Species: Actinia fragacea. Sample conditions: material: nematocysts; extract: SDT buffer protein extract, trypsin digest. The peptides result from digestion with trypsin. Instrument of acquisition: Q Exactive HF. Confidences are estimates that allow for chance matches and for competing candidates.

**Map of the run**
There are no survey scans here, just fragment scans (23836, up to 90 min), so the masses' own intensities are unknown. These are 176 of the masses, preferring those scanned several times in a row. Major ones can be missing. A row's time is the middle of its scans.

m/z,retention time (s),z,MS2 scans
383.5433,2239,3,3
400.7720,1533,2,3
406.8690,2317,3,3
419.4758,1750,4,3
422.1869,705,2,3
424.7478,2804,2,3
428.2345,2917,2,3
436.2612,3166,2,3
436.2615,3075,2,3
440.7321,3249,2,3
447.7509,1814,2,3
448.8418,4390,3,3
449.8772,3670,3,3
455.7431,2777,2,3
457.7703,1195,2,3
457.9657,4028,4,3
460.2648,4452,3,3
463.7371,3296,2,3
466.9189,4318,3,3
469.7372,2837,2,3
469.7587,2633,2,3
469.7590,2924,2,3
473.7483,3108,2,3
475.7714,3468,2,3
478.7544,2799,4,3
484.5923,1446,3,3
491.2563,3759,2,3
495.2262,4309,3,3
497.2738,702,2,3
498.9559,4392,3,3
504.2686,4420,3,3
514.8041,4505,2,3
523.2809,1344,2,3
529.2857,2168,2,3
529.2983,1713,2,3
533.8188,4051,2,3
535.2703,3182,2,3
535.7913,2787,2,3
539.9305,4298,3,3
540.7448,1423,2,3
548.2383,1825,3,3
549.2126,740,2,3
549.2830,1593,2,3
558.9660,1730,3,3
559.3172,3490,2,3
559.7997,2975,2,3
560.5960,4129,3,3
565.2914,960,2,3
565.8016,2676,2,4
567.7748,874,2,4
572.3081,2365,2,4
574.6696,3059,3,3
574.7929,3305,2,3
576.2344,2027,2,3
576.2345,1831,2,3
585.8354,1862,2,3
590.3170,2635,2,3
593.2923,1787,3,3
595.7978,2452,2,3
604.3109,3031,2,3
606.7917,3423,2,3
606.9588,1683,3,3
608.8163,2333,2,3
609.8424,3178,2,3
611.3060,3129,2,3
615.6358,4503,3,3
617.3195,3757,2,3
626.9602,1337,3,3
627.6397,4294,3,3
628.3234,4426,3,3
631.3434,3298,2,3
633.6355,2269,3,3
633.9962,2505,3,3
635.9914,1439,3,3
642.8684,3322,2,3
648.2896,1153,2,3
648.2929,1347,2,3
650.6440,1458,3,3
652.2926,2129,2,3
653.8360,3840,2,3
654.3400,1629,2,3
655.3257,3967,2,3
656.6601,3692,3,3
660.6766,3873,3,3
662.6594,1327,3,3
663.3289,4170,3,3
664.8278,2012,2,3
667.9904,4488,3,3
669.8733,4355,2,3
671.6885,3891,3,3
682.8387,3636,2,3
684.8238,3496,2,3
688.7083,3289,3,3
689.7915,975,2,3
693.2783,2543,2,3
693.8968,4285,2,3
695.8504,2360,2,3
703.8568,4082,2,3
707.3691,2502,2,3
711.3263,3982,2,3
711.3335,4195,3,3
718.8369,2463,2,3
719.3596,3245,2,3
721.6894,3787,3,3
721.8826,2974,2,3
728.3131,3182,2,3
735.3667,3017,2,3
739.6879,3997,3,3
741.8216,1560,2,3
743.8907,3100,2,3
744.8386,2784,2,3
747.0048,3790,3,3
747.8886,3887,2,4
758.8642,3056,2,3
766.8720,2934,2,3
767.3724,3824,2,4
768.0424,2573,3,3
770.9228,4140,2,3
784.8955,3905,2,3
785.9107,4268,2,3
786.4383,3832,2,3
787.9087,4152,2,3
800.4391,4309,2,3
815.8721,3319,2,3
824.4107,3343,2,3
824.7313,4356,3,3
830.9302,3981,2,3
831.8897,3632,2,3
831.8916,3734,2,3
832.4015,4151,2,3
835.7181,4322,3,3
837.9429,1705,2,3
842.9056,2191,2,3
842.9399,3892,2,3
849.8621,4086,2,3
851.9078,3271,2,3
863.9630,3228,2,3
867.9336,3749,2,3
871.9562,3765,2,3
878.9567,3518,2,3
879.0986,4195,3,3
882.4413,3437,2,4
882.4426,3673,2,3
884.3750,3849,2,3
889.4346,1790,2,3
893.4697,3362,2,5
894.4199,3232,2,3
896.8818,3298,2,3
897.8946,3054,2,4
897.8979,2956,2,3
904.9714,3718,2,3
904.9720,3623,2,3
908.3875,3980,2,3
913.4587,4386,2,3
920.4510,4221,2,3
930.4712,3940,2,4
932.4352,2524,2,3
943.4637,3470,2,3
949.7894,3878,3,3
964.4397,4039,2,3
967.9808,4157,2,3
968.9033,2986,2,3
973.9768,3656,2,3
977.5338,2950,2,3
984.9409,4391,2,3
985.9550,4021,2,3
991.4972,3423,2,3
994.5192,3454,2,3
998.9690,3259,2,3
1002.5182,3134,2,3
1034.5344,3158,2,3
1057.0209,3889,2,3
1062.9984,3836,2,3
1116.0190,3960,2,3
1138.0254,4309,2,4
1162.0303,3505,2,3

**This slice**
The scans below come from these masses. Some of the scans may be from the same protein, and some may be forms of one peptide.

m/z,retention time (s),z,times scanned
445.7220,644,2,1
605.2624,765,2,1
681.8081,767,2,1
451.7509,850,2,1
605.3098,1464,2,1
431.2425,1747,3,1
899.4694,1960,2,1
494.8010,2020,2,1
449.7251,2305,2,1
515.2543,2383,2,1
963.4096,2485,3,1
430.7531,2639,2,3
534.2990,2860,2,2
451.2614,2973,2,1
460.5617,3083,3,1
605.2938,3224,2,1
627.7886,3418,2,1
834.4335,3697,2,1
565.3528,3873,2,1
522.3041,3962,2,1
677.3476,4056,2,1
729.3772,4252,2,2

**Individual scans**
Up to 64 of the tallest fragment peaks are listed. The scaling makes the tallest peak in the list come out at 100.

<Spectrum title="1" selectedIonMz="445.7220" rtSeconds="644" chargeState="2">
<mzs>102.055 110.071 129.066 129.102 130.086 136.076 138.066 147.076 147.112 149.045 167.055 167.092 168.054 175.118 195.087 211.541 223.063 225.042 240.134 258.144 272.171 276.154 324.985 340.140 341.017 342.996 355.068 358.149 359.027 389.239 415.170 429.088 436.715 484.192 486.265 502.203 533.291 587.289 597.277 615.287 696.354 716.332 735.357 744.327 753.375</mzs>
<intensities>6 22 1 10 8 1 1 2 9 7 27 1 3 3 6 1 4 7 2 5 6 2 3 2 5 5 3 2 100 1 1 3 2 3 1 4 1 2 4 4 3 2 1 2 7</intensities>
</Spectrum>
Possible identities:
1) HGYGSLEK (confidence 99%)
Protein: Radial spoke head 1 homolog (LOC116306947, A0A6P8J4M7, Actinia tenebrosa)
What each peak is: y1 147.112; y2 276.154; y3 389.239; y5 533.291; y6 696.354; y7 753.375; b2 195.087; b3 358.149; b4 415.170; b5 502.203; b6 615.287; b7 744.327; y1-H2O 129.102; y1-NH3 130.086; y2-H2O 258.144; b3-H2O 340.140; b5-H2O 484.192; b6-H2O 597.277; a2 167.092; a6 587.289; a7 716.332; p-H2O^2 436.715; imm(E) 102.055; imm(H) 110.071; imm(Y) 136.076

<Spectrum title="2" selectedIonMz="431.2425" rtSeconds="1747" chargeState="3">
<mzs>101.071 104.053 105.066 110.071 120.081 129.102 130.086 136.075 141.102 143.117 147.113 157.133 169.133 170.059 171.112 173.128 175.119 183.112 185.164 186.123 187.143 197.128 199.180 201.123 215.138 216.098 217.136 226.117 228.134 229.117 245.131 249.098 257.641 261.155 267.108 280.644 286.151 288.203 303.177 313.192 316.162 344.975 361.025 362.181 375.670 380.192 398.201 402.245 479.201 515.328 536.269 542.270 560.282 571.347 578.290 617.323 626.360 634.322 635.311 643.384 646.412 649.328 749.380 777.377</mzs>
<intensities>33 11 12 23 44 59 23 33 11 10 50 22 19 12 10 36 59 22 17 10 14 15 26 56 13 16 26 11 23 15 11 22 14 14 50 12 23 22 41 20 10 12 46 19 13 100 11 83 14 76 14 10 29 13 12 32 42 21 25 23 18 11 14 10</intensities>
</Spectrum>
Possible identities:
1) EHIPTAQLVQR (confidence 99%)
Protein: Proteasome subunit alpha type (LOC116299572, A0A6P8I685, Actinia tenebrosa)
What each peak is: y1 175.119; y2 303.177; y3 402.245; y4 515.328; y5 643.384; b2 267.108; b3 380.192; b5 578.290; b6 649.328; y2-NH3 286.151; y5-NH3 626.360; b2-H2O 249.098; b3-H2O 362.181; b5-H2O 560.282; b5-H2O^2 280.644; b6-H2O^2 316.162; internal PTAQ 398.201; imm(Q) 101.071; imm(H) 110.071

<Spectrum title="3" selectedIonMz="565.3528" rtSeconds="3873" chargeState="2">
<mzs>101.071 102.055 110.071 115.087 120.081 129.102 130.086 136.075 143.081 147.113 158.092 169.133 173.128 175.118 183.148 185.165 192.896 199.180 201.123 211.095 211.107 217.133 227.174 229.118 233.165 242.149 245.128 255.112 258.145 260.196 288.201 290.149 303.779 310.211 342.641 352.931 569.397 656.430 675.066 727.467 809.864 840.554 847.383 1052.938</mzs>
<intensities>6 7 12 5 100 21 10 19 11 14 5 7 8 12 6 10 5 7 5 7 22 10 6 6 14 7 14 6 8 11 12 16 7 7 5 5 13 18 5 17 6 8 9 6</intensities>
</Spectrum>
Possible identities:
1) AAFLASPLVLK (confidence 99%)
Protein: Sister chromatid cohesion protein PDS5 homolog A-like isoform X1 (LOC116287800, A0A6P8H471, Actinia tenebrosa)
What each peak is: y1 147.113; y2 260.196; y5 569.397; y6 656.430; y7 727.467; y8 840.554; b2 143.081; b3 290.149; y1-H2O 129.102; y1-NH3 130.086; a2 115.087; internal PLV 310.211; imm(F) 120.081

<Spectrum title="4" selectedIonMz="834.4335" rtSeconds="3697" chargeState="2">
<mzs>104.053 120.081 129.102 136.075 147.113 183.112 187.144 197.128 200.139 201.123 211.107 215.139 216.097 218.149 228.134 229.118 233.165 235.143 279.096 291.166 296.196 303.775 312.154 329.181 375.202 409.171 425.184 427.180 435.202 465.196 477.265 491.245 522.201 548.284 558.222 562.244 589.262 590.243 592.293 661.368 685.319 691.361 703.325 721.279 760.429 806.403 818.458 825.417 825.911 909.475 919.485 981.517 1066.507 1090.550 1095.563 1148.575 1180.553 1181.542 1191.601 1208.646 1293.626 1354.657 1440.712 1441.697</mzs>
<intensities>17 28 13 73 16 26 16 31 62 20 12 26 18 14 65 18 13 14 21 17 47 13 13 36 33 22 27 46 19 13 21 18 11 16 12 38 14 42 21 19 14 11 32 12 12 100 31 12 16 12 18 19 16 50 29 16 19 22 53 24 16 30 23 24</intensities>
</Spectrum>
Possible identities:
1) LTVYTGNLPFAGTDAK (confidence 99%)
Protein: Metalloendopeptidase (LOC116288032, A0A6P8H2I2, Actinia tenebrosa)
What each peak is: y1 147.113; y2 218.149; y5 491.245; y8 806.403; y9 919.485; y11 1090.550; y12 1191.601; y13 1354.657; b2 215.139; b4 477.265; y1-H2O 129.102; y2-H2O 200.139; y2-NH3 201.123; b2-H2O 197.128; b3-H2O 296.196; a2 187.144; internal PFAGTD 589.262; imm(F) 120.081; imm(Y) 136.075

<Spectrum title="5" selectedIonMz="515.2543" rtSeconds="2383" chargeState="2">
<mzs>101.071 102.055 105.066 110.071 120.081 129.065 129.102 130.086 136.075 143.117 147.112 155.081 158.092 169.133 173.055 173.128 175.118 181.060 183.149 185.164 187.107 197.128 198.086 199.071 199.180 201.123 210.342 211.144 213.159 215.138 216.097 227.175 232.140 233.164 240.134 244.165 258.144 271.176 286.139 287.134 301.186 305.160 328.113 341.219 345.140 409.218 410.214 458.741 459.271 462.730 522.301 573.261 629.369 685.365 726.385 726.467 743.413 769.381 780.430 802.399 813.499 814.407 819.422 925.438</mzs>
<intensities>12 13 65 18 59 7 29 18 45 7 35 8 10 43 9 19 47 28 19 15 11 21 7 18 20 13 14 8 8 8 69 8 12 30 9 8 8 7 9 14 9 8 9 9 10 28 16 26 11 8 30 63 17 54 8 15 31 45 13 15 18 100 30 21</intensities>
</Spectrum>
Possible identities:
1) SQEYLSFR (confidence 99%)
Protein: Maspardin (LOC116305847, A0A6P8J1R6, Actinia tenebrosa)
What each peak is: y1 175.118; y3 409.218; y4 522.301; y5 685.365; y6 814.407; b2 216.097; b3 345.140; y1-NH3 158.092; y2-NH3 305.160; y7-NH3 925.438; y7-H2O^2 462.730; b2-H2O 198.086; b2-NH3 199.071; b3-NH3 328.113; imm(Q) 101.071; imm(E) 102.055; imm(F) 120.081; imm(Y) 136.075

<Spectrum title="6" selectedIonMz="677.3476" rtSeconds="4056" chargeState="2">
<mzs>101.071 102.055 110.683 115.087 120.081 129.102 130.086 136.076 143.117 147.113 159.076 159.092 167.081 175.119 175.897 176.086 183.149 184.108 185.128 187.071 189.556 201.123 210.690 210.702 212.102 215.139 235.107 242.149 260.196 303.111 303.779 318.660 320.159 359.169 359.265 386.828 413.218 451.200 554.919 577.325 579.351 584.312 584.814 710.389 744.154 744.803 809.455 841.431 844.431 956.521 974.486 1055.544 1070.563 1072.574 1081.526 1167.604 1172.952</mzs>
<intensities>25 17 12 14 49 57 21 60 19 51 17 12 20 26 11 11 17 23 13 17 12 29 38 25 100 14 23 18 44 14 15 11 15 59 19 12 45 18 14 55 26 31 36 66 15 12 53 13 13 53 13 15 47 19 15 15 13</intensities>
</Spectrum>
Possible identities:
1) ADPNFVMGYVLK (confidence 99%)
Protein: Tetratricopeptide repeat protein 38 (LOC116298811, A0A6P8I7E4, Actinia tenebrosa)
What each peak is: y1 147.113; y2 260.196; y3 359.265; y5 579.351; y6 710.389; y7 809.455; y8 956.521; y9 1070.563; y10 1167.604; y10^2 584.312; b2 187.071; y1-H2O 129.102; y1-NH3 130.086; a2 159.076; internal GYV 320.159; internal PNF 359.169; internal VMGY 451.200; imm(F) 120.081; imm(Y) 136.076; y10^2 13C 584.814

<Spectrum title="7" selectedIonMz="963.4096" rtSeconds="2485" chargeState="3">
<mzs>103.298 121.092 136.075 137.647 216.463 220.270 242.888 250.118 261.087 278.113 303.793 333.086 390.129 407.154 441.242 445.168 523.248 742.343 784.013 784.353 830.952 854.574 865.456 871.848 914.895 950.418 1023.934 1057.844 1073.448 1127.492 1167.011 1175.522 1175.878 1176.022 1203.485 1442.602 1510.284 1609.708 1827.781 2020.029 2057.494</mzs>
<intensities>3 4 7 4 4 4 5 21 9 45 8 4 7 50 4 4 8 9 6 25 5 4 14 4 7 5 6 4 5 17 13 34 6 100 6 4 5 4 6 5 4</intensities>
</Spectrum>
Possible identities:
1) NYEMPPEQAPTN[+0.9840]EALESEDHGNEGTK (confidence 65%)
2) none of these (confidence 35%)
Protein: CSC1-like protein ERD4 (LOC116293718, A0A6P8HWT3, Actinia tenebrosa), if the peptide is right
What each peak is: y7 742.343; y10 1073.448; y17^2 914.895; y18^2 950.418; y21^2 1127.492; y22^2 1176.022; b2 278.113; b3 407.154; y22-H2O^2 1167.011; b2-NH3 261.087; b3-NH3 390.129; a2 250.118; internal PPEQA 523.248; imm(Y) 136.075

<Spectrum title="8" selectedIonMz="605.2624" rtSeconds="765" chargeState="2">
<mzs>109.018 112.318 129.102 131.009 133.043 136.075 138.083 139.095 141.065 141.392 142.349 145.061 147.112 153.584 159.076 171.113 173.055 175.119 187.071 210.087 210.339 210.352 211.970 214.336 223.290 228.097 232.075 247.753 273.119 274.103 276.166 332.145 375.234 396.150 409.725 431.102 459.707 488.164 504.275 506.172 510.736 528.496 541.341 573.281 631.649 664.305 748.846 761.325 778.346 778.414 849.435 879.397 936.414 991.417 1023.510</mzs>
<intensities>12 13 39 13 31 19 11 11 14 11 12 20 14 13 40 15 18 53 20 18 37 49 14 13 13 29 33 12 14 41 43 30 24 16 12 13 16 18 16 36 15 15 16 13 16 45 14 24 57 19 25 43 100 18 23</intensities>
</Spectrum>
Possible identities:
1) DGTGTNC[+57.0215]EVTR (confidence 99%)
Protein: Tetratricopeptide repeat protein 38 (LOC116298811, A0A6P8I7E4, Actinia tenebrosa)
What each peak is: y1 175.119; y2 276.166; y3 375.234; y4 504.275; y5 664.305; y6 778.346; y7 879.397; y8 936.414; b2 173.055; b3 274.103; y6-NH3 761.325; y8-H2O^2 459.707; a2 145.061; internal GTN 273.119; imm(C(cam)) 133.043

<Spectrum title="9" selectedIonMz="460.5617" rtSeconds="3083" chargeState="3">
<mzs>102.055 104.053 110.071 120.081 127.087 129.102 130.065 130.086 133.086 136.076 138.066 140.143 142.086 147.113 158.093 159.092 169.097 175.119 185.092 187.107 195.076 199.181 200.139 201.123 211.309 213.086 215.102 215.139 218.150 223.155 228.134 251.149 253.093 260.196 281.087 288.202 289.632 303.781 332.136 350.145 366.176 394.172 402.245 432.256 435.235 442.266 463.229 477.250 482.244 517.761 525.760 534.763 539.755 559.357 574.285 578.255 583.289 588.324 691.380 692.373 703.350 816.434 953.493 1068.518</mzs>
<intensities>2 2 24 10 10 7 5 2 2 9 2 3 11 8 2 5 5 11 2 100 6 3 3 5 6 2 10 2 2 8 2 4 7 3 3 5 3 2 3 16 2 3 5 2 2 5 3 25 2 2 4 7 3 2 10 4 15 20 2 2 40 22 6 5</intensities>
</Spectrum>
Possible identities:
1) DVPDHIDWNIR (confidence 99%)
Protein: Digestive cysteine proteinase 2-like (LOC116287294, A0A6P8H074, Actinia tenebrosa)
What each peak is: y1 175.119; y2 288.202; y3 402.245; y4 588.324; y5 703.350; y6 816.434; y7 953.493; y7^2 477.250; y8 1068.518; y8^2 534.763; y9^2 583.289; b2 215.102; y1-NH3 158.093; y8-H2O^2 525.760; y9-H2O^2 574.285; a2 187.107; internal PD-CO 185.092; internal NI-CO 200.139; internal PD 213.086; internal HI-CO 223.155; internal NI 228.134; internal HI 251.149; internal DH 253.093; internal PDH 350.145; internal DHI 366.176; internal PDHI 463.229; internal PDHID 578.255; imm(H) 110.071; imm(W) 159.092

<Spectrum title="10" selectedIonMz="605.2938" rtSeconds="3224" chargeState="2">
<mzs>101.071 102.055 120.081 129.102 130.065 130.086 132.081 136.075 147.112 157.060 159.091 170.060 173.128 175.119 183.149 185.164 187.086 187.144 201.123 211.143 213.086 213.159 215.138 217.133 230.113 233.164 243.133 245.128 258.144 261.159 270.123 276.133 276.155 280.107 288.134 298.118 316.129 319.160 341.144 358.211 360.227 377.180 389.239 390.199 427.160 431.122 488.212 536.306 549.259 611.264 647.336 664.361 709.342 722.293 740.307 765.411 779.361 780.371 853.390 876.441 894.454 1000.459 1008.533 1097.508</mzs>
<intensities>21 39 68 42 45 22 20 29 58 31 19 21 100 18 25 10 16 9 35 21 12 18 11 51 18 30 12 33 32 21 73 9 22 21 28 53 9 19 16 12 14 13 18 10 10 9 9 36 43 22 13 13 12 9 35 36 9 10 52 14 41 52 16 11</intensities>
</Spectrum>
Possible identities:
1) EWETQFLEK (confidence 99%)
Protein: Membrane-associated progesterone receptor component 1-like (LOC116289584, A0A6P8HII7, Actinia tenebrosa)
What each peak is: y1 147.112; y2 276.155; y3 389.239; y4 536.306; y5 664.361; y6 765.411; y7 894.454; b2 316.129; y1-H2O 129.102; y1-NH3 130.086; y2-H2O 258.144; y5-NH3 647.336; y7-H2O 876.441; b2-H2O 298.118; b3-H2O 427.160; a1 102.055; a2 288.134; internal TQF 377.180; internal FLE 390.199; imm(Q) 101.071; imm(F) 120.081; imm(W) 159.091

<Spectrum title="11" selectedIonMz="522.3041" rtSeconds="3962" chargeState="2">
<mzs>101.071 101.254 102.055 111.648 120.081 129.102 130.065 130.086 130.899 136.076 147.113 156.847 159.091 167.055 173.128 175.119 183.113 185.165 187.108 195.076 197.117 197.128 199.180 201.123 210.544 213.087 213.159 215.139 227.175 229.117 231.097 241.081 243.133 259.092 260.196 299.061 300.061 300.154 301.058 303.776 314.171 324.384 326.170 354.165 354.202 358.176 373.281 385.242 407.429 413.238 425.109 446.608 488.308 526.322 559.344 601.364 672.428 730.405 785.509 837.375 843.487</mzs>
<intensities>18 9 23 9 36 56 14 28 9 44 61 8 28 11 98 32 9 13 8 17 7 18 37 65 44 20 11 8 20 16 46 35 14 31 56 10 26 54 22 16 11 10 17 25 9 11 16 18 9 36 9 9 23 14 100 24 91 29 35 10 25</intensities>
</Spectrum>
Possible identities:
1) EEILADILK (confidence 99%)
Protein: Phosphoinositide 3-kinase adapter protein 1-like (LOC116289435, A0A6P8HI31, Actinia tenebrosa)
What each peak is: y1 147.113; y2 260.196; y3 373.281; y4 488.308; y5 559.344; y6 672.428; y7 785.509; b2 259.092; y1-H2O 129.102; y1-NH3 130.086; b2-H2O 241.081; b3-H2O 354.165; a1 102.055; a2 231.097; internal LAD 300.154; internal ILAD 413.238

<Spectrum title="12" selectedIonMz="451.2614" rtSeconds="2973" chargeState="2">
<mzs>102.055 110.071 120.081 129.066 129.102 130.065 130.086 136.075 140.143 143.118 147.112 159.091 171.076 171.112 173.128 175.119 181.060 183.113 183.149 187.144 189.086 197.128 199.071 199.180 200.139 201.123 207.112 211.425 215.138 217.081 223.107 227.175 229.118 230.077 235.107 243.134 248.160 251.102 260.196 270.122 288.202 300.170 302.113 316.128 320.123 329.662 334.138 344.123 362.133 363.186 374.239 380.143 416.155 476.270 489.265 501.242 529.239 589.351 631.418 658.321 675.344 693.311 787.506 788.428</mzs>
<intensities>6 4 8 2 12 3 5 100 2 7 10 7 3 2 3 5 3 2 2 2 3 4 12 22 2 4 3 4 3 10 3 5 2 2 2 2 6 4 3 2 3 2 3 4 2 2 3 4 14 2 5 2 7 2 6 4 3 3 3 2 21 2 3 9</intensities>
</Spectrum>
Possible identities:
1) ILWDNIK (confidence 99%)
Protein: Metalloendopeptidase (LOC116288032, A0A6P8H2I2, Actinia tenebrosa)
What each peak is: y1 147.112; y2 260.196; y3 374.239; y4 489.265; y5 675.344; y6 788.428; b2 227.175; y1-H2O 129.102; y1-NH3 130.086; y5-NH3 658.321; y5-NH3^2 329.662; a2 199.180; internal WDN 416.155; internal LWDN 529.239; imm(W) 159.091

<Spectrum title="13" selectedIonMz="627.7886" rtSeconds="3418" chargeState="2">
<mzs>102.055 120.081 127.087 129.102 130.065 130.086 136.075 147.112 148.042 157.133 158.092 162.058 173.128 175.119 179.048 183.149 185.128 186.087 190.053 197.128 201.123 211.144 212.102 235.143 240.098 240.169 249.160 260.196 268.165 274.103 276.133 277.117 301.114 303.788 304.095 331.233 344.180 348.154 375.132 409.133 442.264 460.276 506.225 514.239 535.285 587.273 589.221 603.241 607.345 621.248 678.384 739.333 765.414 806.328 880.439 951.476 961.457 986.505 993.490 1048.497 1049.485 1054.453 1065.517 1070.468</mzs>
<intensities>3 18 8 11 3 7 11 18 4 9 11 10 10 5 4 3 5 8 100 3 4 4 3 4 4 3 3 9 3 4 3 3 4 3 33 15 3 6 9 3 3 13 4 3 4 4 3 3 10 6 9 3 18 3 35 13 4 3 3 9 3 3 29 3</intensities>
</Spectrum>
Possible identities:
1) [+42.0106]-M[+15.9949]NADSAFEALK (confidence 99%)
Protein: Uncharacterized protein LOC116300908 (LOC116300908, A0A6P8IGD0, Actinia tenebrosa)
What each peak is: y1 147.112; y2 260.196; y3 331.233; y4 460.276; y5 607.345; y6 678.384; y7 765.414; y8 880.439; y9 951.476; y10 1065.517; b1 190.053; b2 304.095; b3 375.132; y1-H2O 129.102; y1-NH3 130.086; y4-H2O 442.264; y10-NH3 1048.497; b2-CH4SO 240.098; a1 162.058; internal AL-CO 157.133; internal NA-CO 158.092; internal AL 185.128; internal NA 186.087; internal ADS 274.103; internal FE 277.117; internal NAD 301.114; internal AFE 348.154; imm(E) 102.055; imm(F) 120.081

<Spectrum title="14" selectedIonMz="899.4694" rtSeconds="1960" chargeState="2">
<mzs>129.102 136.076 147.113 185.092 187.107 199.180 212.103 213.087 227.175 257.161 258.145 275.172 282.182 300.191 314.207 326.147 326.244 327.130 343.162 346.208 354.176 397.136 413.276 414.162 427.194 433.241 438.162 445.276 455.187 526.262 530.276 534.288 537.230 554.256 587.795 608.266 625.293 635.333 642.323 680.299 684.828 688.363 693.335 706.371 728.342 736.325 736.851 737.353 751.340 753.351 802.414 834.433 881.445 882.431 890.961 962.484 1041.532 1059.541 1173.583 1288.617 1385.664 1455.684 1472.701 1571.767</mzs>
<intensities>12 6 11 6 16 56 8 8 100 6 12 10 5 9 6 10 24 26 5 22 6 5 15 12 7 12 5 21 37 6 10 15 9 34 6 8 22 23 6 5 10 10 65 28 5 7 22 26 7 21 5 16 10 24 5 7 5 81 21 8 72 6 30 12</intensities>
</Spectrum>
Possible identities:
1) ILVSPDNPQQATTSAQK (confidence 99%)
Protein: General vesicular transport factor p115-like (LOC116292308, A0A6P8HRX1, Actinia tenebrosa)
What each peak is: y1 147.113; y2 275.172; y3 346.208; y4 433.241; y5 534.288; y6 635.333; y7 706.371; y8 834.433; y9 962.484; y10 1059.541; y10^2 530.276; y11 1173.583; y12 1288.617; y13 1385.664; y13^2 693.335; y14 1472.701; y14^2 736.851; y15 1571.767; b2 227.175; b3 326.244; b4 413.276; y1-H2O 129.102; y2-H2O 257.161; y2-NH3 258.145; y7-H2O 688.363; y10-H2O 1041.532; y13-NH3^2 684.828; y14-NH3 1455.684; y14-NH3^2 728.342; a2 199.180; p-NH3^2 890.961; internal SP 185.092; internal VS 187.107; internal NP 212.103; internal PD 213.087; internal LVS-H2O 282.182; internal LVS 300.191; internal PDN 327.130; internal PQQ 354.176; internal SPDN 414.162; internal DNPQ 455.187; internal PQQAT 526.262; internal PDNPQQ 680.299; y14^2 13C 737.353

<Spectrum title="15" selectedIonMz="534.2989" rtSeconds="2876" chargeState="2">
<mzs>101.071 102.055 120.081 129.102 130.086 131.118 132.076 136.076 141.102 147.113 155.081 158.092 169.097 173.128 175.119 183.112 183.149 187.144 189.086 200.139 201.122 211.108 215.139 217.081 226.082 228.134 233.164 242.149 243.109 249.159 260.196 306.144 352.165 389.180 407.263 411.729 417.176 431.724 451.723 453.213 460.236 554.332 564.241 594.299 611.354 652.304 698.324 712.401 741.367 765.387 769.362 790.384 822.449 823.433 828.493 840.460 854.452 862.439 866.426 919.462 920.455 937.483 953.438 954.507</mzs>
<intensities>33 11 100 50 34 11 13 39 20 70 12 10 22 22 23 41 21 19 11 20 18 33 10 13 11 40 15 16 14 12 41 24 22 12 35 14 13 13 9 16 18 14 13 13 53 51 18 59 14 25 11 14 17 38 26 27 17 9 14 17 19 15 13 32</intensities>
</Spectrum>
Possible identities:
1) LNQTGFFIK (confidence 99%)
Protein: Cytochrome c oxidase subunit 2 (COX2, A0A5J6CZD4, Actinia tenebrosa)
What each peak is: y1 147.113; y2 260.196; y3 407.263; y4 554.332; y5 611.354; y6 712.401; y7 840.460; y8 954.507; b2 228.134; y1-H2O 129.102; y1-NH3 130.086; y7-H2O 822.449; y7-NH3 823.433; y7-H2O^2 411.729; y8-NH3 937.483; b2-NH3 211.108; b7-H2O 790.384; a2 200.139; internal NQ 243.109; internal TGF 306.144; internal GFF 352.165; internal TGFF 453.213; imm(Q) 101.071; imm(F) 120.081
Probably mixed in: FGPLSENFR (2+), giving y1 175.119; y5 652.304; y6 765.387; y7 862.439; y8 919.462

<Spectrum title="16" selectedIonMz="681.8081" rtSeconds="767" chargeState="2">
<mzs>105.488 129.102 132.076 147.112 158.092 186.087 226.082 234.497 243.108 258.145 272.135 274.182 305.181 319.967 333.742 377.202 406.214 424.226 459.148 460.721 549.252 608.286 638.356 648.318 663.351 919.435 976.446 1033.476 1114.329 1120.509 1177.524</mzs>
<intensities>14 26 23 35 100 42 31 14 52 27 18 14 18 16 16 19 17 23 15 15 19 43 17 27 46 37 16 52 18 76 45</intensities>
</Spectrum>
Possible identities: none found

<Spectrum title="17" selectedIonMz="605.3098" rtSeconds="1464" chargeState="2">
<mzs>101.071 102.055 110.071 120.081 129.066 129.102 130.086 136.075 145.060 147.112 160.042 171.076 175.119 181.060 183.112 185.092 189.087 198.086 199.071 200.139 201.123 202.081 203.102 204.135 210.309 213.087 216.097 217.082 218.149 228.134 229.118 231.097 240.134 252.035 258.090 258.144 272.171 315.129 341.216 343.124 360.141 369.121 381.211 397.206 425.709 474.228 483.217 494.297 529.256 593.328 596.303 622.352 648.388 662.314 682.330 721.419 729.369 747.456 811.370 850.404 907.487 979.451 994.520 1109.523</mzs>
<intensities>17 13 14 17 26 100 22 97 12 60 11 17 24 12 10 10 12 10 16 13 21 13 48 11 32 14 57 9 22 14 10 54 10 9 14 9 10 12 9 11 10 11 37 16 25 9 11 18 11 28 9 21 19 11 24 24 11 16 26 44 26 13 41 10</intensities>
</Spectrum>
Possible identities:
1) TNSGEVQIYAK (confidence 99%)
Protein: Metalloendopeptidase (LOC116288032, A0A6P8H2I2, Actinia tenebrosa)
What each peak is: y1 147.112; y2 218.149; y3 381.211; y4 494.297; y5 622.352; y6 721.419; y8 907.487; y9 994.520; b2 216.097; y1-H2O 129.102; y1-NH3 130.086; y2-H2O 200.139; y2-NH3 201.123; b2-H2O 198.086; b2-NH3 199.071; b4-NH3 343.124; p-H2O^2 596.303; internal VQI 341.216; imm(Q) 101.071; imm(E) 102.055; imm(Y) 136.075
Probably mixed in: TEEPC[+57.0215]PVSYK (2+), giving b2 231.097; b3 360.141; y3 397.206; y5 593.328; y7 850.404; y8 979.451

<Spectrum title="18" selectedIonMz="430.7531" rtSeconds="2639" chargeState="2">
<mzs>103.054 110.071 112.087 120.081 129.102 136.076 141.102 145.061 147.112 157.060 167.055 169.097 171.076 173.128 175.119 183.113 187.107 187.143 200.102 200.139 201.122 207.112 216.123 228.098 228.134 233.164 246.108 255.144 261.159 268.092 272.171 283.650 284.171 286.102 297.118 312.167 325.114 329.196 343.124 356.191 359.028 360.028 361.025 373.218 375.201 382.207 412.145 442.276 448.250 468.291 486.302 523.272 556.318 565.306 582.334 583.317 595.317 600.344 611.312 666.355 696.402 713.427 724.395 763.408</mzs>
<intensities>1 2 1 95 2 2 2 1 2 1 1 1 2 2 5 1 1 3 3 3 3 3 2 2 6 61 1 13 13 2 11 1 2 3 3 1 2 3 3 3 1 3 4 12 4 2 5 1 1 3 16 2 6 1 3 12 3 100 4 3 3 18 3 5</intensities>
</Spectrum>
Possible identities:
1) FLNLTPR (confidence 99%)
Protein: CSC1-like protein ERD4 (LOC116293718, A0A6P8HWT3, Actinia tenebrosa)
What each peak is: y1 175.119; y2 272.171; y3 373.218; y4 486.302; y5 600.344; y6 713.427; b2 261.159; b3 375.201; y2-NH3 255.144; y3-NH3 356.191; y4-H2O 468.291; y5-H2O 582.334; y5-NH3 583.317; y6-NH3 696.402; a2 233.164; internal LN-CO 200.139; internal LN 228.134; imm(R-NH3) 112.087; imm(F) 120.081

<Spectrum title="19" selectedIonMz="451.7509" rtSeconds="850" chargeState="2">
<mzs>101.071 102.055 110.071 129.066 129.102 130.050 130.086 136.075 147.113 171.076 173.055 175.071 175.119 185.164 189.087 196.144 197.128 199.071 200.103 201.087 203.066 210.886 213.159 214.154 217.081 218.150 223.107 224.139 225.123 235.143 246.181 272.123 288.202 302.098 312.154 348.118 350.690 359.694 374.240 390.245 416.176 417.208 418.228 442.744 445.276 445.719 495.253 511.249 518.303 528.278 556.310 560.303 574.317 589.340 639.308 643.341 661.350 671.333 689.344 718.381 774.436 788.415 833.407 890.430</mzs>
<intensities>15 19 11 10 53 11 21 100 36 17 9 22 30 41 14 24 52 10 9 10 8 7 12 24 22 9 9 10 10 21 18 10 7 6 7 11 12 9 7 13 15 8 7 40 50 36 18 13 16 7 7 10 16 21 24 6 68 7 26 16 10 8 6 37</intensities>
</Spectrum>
Possible identities:
1) QLSEAQVK (confidence 99%)
Protein: Serine/threonine-protein phosphatase (LOC116308487, A0A6P8J538, Actinia tenebrosa)
What each peak is: y1 147.113; y2 246.181; y3 374.240; y4 445.276; y5 574.317; y6 661.350; y7 774.436; y1-H2O 129.102; y1-NH3 130.086; y5-H2O 556.310; y6-H2O 643.341; b2-H2O 224.139; b2-NH3 225.123; b3-NH3 312.154; b5-H2O 511.249; b6-H2O 639.308; a1 101.071; a2 214.154; p-H2O^2 442.744; internal SEAQ 416.176; imm(E) 102.055

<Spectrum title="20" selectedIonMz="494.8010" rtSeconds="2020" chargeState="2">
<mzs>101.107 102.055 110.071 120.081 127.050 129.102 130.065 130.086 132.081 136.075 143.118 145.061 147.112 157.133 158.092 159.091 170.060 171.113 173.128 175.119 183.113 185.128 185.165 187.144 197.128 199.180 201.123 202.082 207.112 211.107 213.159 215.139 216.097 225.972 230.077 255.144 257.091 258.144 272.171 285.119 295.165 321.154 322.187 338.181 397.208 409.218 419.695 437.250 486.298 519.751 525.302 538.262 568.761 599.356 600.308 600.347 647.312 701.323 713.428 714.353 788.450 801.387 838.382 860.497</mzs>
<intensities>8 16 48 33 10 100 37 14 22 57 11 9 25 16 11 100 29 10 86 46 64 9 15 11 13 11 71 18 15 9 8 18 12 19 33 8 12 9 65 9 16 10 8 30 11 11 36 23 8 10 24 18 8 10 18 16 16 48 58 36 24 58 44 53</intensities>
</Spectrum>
Compared with scan 18, the neutral mass is about 128.10 Da heavier. Shared peaks include that scan's y1, y2, y4, y5 and y6.
Possible identities:
1) KFLNLTPR (confidence 99%)
Protein: CSC1-like protein ERD4 (LOC116293718, A0A6P8HWT3, Actinia tenebrosa)
What each peak is: y1 175.119; y2 272.171; y4 486.298; y5 600.347; y6 713.428; y7 860.497; y1-NH3 158.092; y2-NH3 255.144; b5-NH3 599.356; a1 101.107; imm(F) 120.081

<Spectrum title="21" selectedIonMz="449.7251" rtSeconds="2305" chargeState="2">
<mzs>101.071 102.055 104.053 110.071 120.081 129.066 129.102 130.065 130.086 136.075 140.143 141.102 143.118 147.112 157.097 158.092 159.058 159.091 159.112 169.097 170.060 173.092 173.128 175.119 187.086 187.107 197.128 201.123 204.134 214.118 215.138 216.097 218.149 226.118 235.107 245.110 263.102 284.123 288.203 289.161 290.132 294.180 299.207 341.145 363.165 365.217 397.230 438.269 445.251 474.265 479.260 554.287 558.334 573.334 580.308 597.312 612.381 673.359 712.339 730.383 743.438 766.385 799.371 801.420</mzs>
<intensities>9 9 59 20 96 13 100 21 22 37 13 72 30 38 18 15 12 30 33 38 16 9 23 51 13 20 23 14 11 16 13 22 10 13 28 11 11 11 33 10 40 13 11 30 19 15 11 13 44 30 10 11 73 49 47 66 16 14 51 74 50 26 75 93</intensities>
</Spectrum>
Possible identities:
1) VSDFGFAR (confidence 98%)
Protein: receptor protein-tyrosine kinase (LOC116300991, A0A6P8IGH2, Actinia tenebrosa)
What each peak is: y1 175.119; y5 597.312; y6 712.339; y7 799.371; b2 187.107; y1-NH3 158.092; b2-H2O 169.097; b3-H2O 284.123; a2 159.112; imm(F) 120.081
Probably mixed in: GVGIVGIER (2+), giving b2 157.097; b3 214.118; y4 474.265; y5 573.334; y7 743.438

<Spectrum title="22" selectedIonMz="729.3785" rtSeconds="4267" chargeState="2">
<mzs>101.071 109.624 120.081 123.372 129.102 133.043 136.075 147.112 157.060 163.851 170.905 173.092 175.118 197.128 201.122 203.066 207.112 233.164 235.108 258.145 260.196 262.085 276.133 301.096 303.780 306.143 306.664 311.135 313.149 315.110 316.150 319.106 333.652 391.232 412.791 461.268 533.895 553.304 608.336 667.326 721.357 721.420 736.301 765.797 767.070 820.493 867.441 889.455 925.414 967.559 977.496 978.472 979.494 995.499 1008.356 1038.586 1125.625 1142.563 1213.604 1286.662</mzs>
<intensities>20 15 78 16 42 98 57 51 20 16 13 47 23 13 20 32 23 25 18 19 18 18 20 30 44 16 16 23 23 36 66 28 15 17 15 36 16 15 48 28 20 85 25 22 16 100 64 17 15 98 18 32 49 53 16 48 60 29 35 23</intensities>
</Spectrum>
Possible identities:
1) ATC[+57.0215]SAFVIFNSLK (confidence 99%)
Protein: CSC1-like protein ERD4 (LOC116293718, A0A6P8HWT3, Actinia tenebrosa)
What each peak is: y1 147.112; y2 260.196; y4 461.268; y5 608.336; y6 721.420; y7 820.493; y8 967.559; y9 1038.586; y10 1125.625; b2 173.092; y1-H2O 129.102; b3-H2O 315.110; internal C[+57.0215]SA-H2O 301.096; internal SAF 306.143; internal C[+57.0215]SA 319.106; imm(F) 120.081; imm(C(cam)) 133.043
Probably mixed in: SDLFQTVDLYEK (2+), giving b2 203.066; b3 316.150; y5 667.326; y7 867.441; y8 995.499; y9 1142.563

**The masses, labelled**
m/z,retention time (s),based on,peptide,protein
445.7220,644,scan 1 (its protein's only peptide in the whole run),HGYGSLEK,Radial spoke head 1 homolog (A0A6P8J4M7) (rests on one peptide)
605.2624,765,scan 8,DGTGTNC[+57.0215]EVTR,Tetratricopeptide repeat protein 38 (A0A6P8I7E4)
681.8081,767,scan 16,no label,-
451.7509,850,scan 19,QLSEAQVK,Serine/threonine-protein phosphatase (A0A6P8J538)
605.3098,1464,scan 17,TNSGEVQIYAK,Metalloendopeptidase (A0A6P8H2I2)
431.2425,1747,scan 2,EHIPTAQLVQR,Proteasome subunit alpha type (A0A6P8I685)
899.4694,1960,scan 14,ILVSPDNPQQATTSAQK,General vesicular transport factor p115-like (A0A6P8HRX1)
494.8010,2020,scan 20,KFLNLTPR,CSC1-like protein ERD4 (A0A6P8HWT3)
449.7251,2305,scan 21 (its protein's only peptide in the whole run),VSDFGFAR,receptor protein-tyrosine kinase (A0A6P8IGH2) (rests on one peptide)
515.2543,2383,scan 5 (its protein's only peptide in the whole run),SQEYLSFR,Maspardin (A0A6P8J1R6) (rests on one peptide)
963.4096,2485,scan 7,NYEMPPEQAPTN[+0.9840]EALESEDHGNEGTK (uncertain),"CSC1-like protein ERD4 (A0A6P8HWT3), if the peptide is right"
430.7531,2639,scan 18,FLNLTPR,CSC1-like protein ERD4 (A0A6P8HWT3)
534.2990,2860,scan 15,LNQTGFFIK,COX2
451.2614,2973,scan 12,ILWDNIK,Metalloendopeptidase (A0A6P8H2I2)
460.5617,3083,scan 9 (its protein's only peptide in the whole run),DVPDHIDWNIR,Digestive cysteine proteinase 2-like (A0A6P8H074) (rests on one peptide)
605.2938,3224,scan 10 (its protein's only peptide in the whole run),EWETQFLEK,Membrane-associated progesterone receptor component 1-like (A0A6P8HII7) (rests on one peptide)
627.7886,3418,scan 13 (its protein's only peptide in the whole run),[+42.0106]-M[+15.9949]NADSAFEALK,Uncharacterized protein LOC116300908 (A0A6P8IGD0) (rests on one peptide)
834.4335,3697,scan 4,LTVYTGNLPFAGTDAK,Metalloendopeptidase (A0A6P8H2I2)
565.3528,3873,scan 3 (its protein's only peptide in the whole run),AAFLASPLVLK,Sister chromatid cohesion protein PDS5 homolog A-like isoform X1 (A0A6P8H471) (rests on one peptide)
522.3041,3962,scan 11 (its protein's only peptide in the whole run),EEILADILK,Phosphoinositide 3-kinase adapter protein 1-like (A0A6P8HI31) (rests on one peptide)
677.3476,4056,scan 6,ADPNFVMGYVLK,Tetratricopeptide repeat protein 38 (A0A6P8I7E4)
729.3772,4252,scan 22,ATC[+57.0215]SAFVIFNSLK,CSC1-like protein ERD4 (A0A6P8HWT3)

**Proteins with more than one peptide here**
- Scans 4, 12 and 17: 3 peptides of Metalloendopeptidase (LOC116288032, A0A6P8H2I2, Actinia tenebrosa). These scans cover residues 168-174, 259-274 and 288-298 of its 373 residues.
- Scans 6 and 8: 2 peptides of Tetratricopeptide repeat protein 38 (LOC116298811, A0A6P8I7E4, Actinia tenebrosa). These scans cover residues 61-72 and 362-372 of its 467 residues.
- Scans 18, 20 and 22: 3 peptides of CSC1-like protein ERD4 (LOC116293718, A0A6P8HWT3, Actinia tenebrosa). These scans cover residues 298-310 and 525-532 of its 729 residues. Scan 7 may belong here too.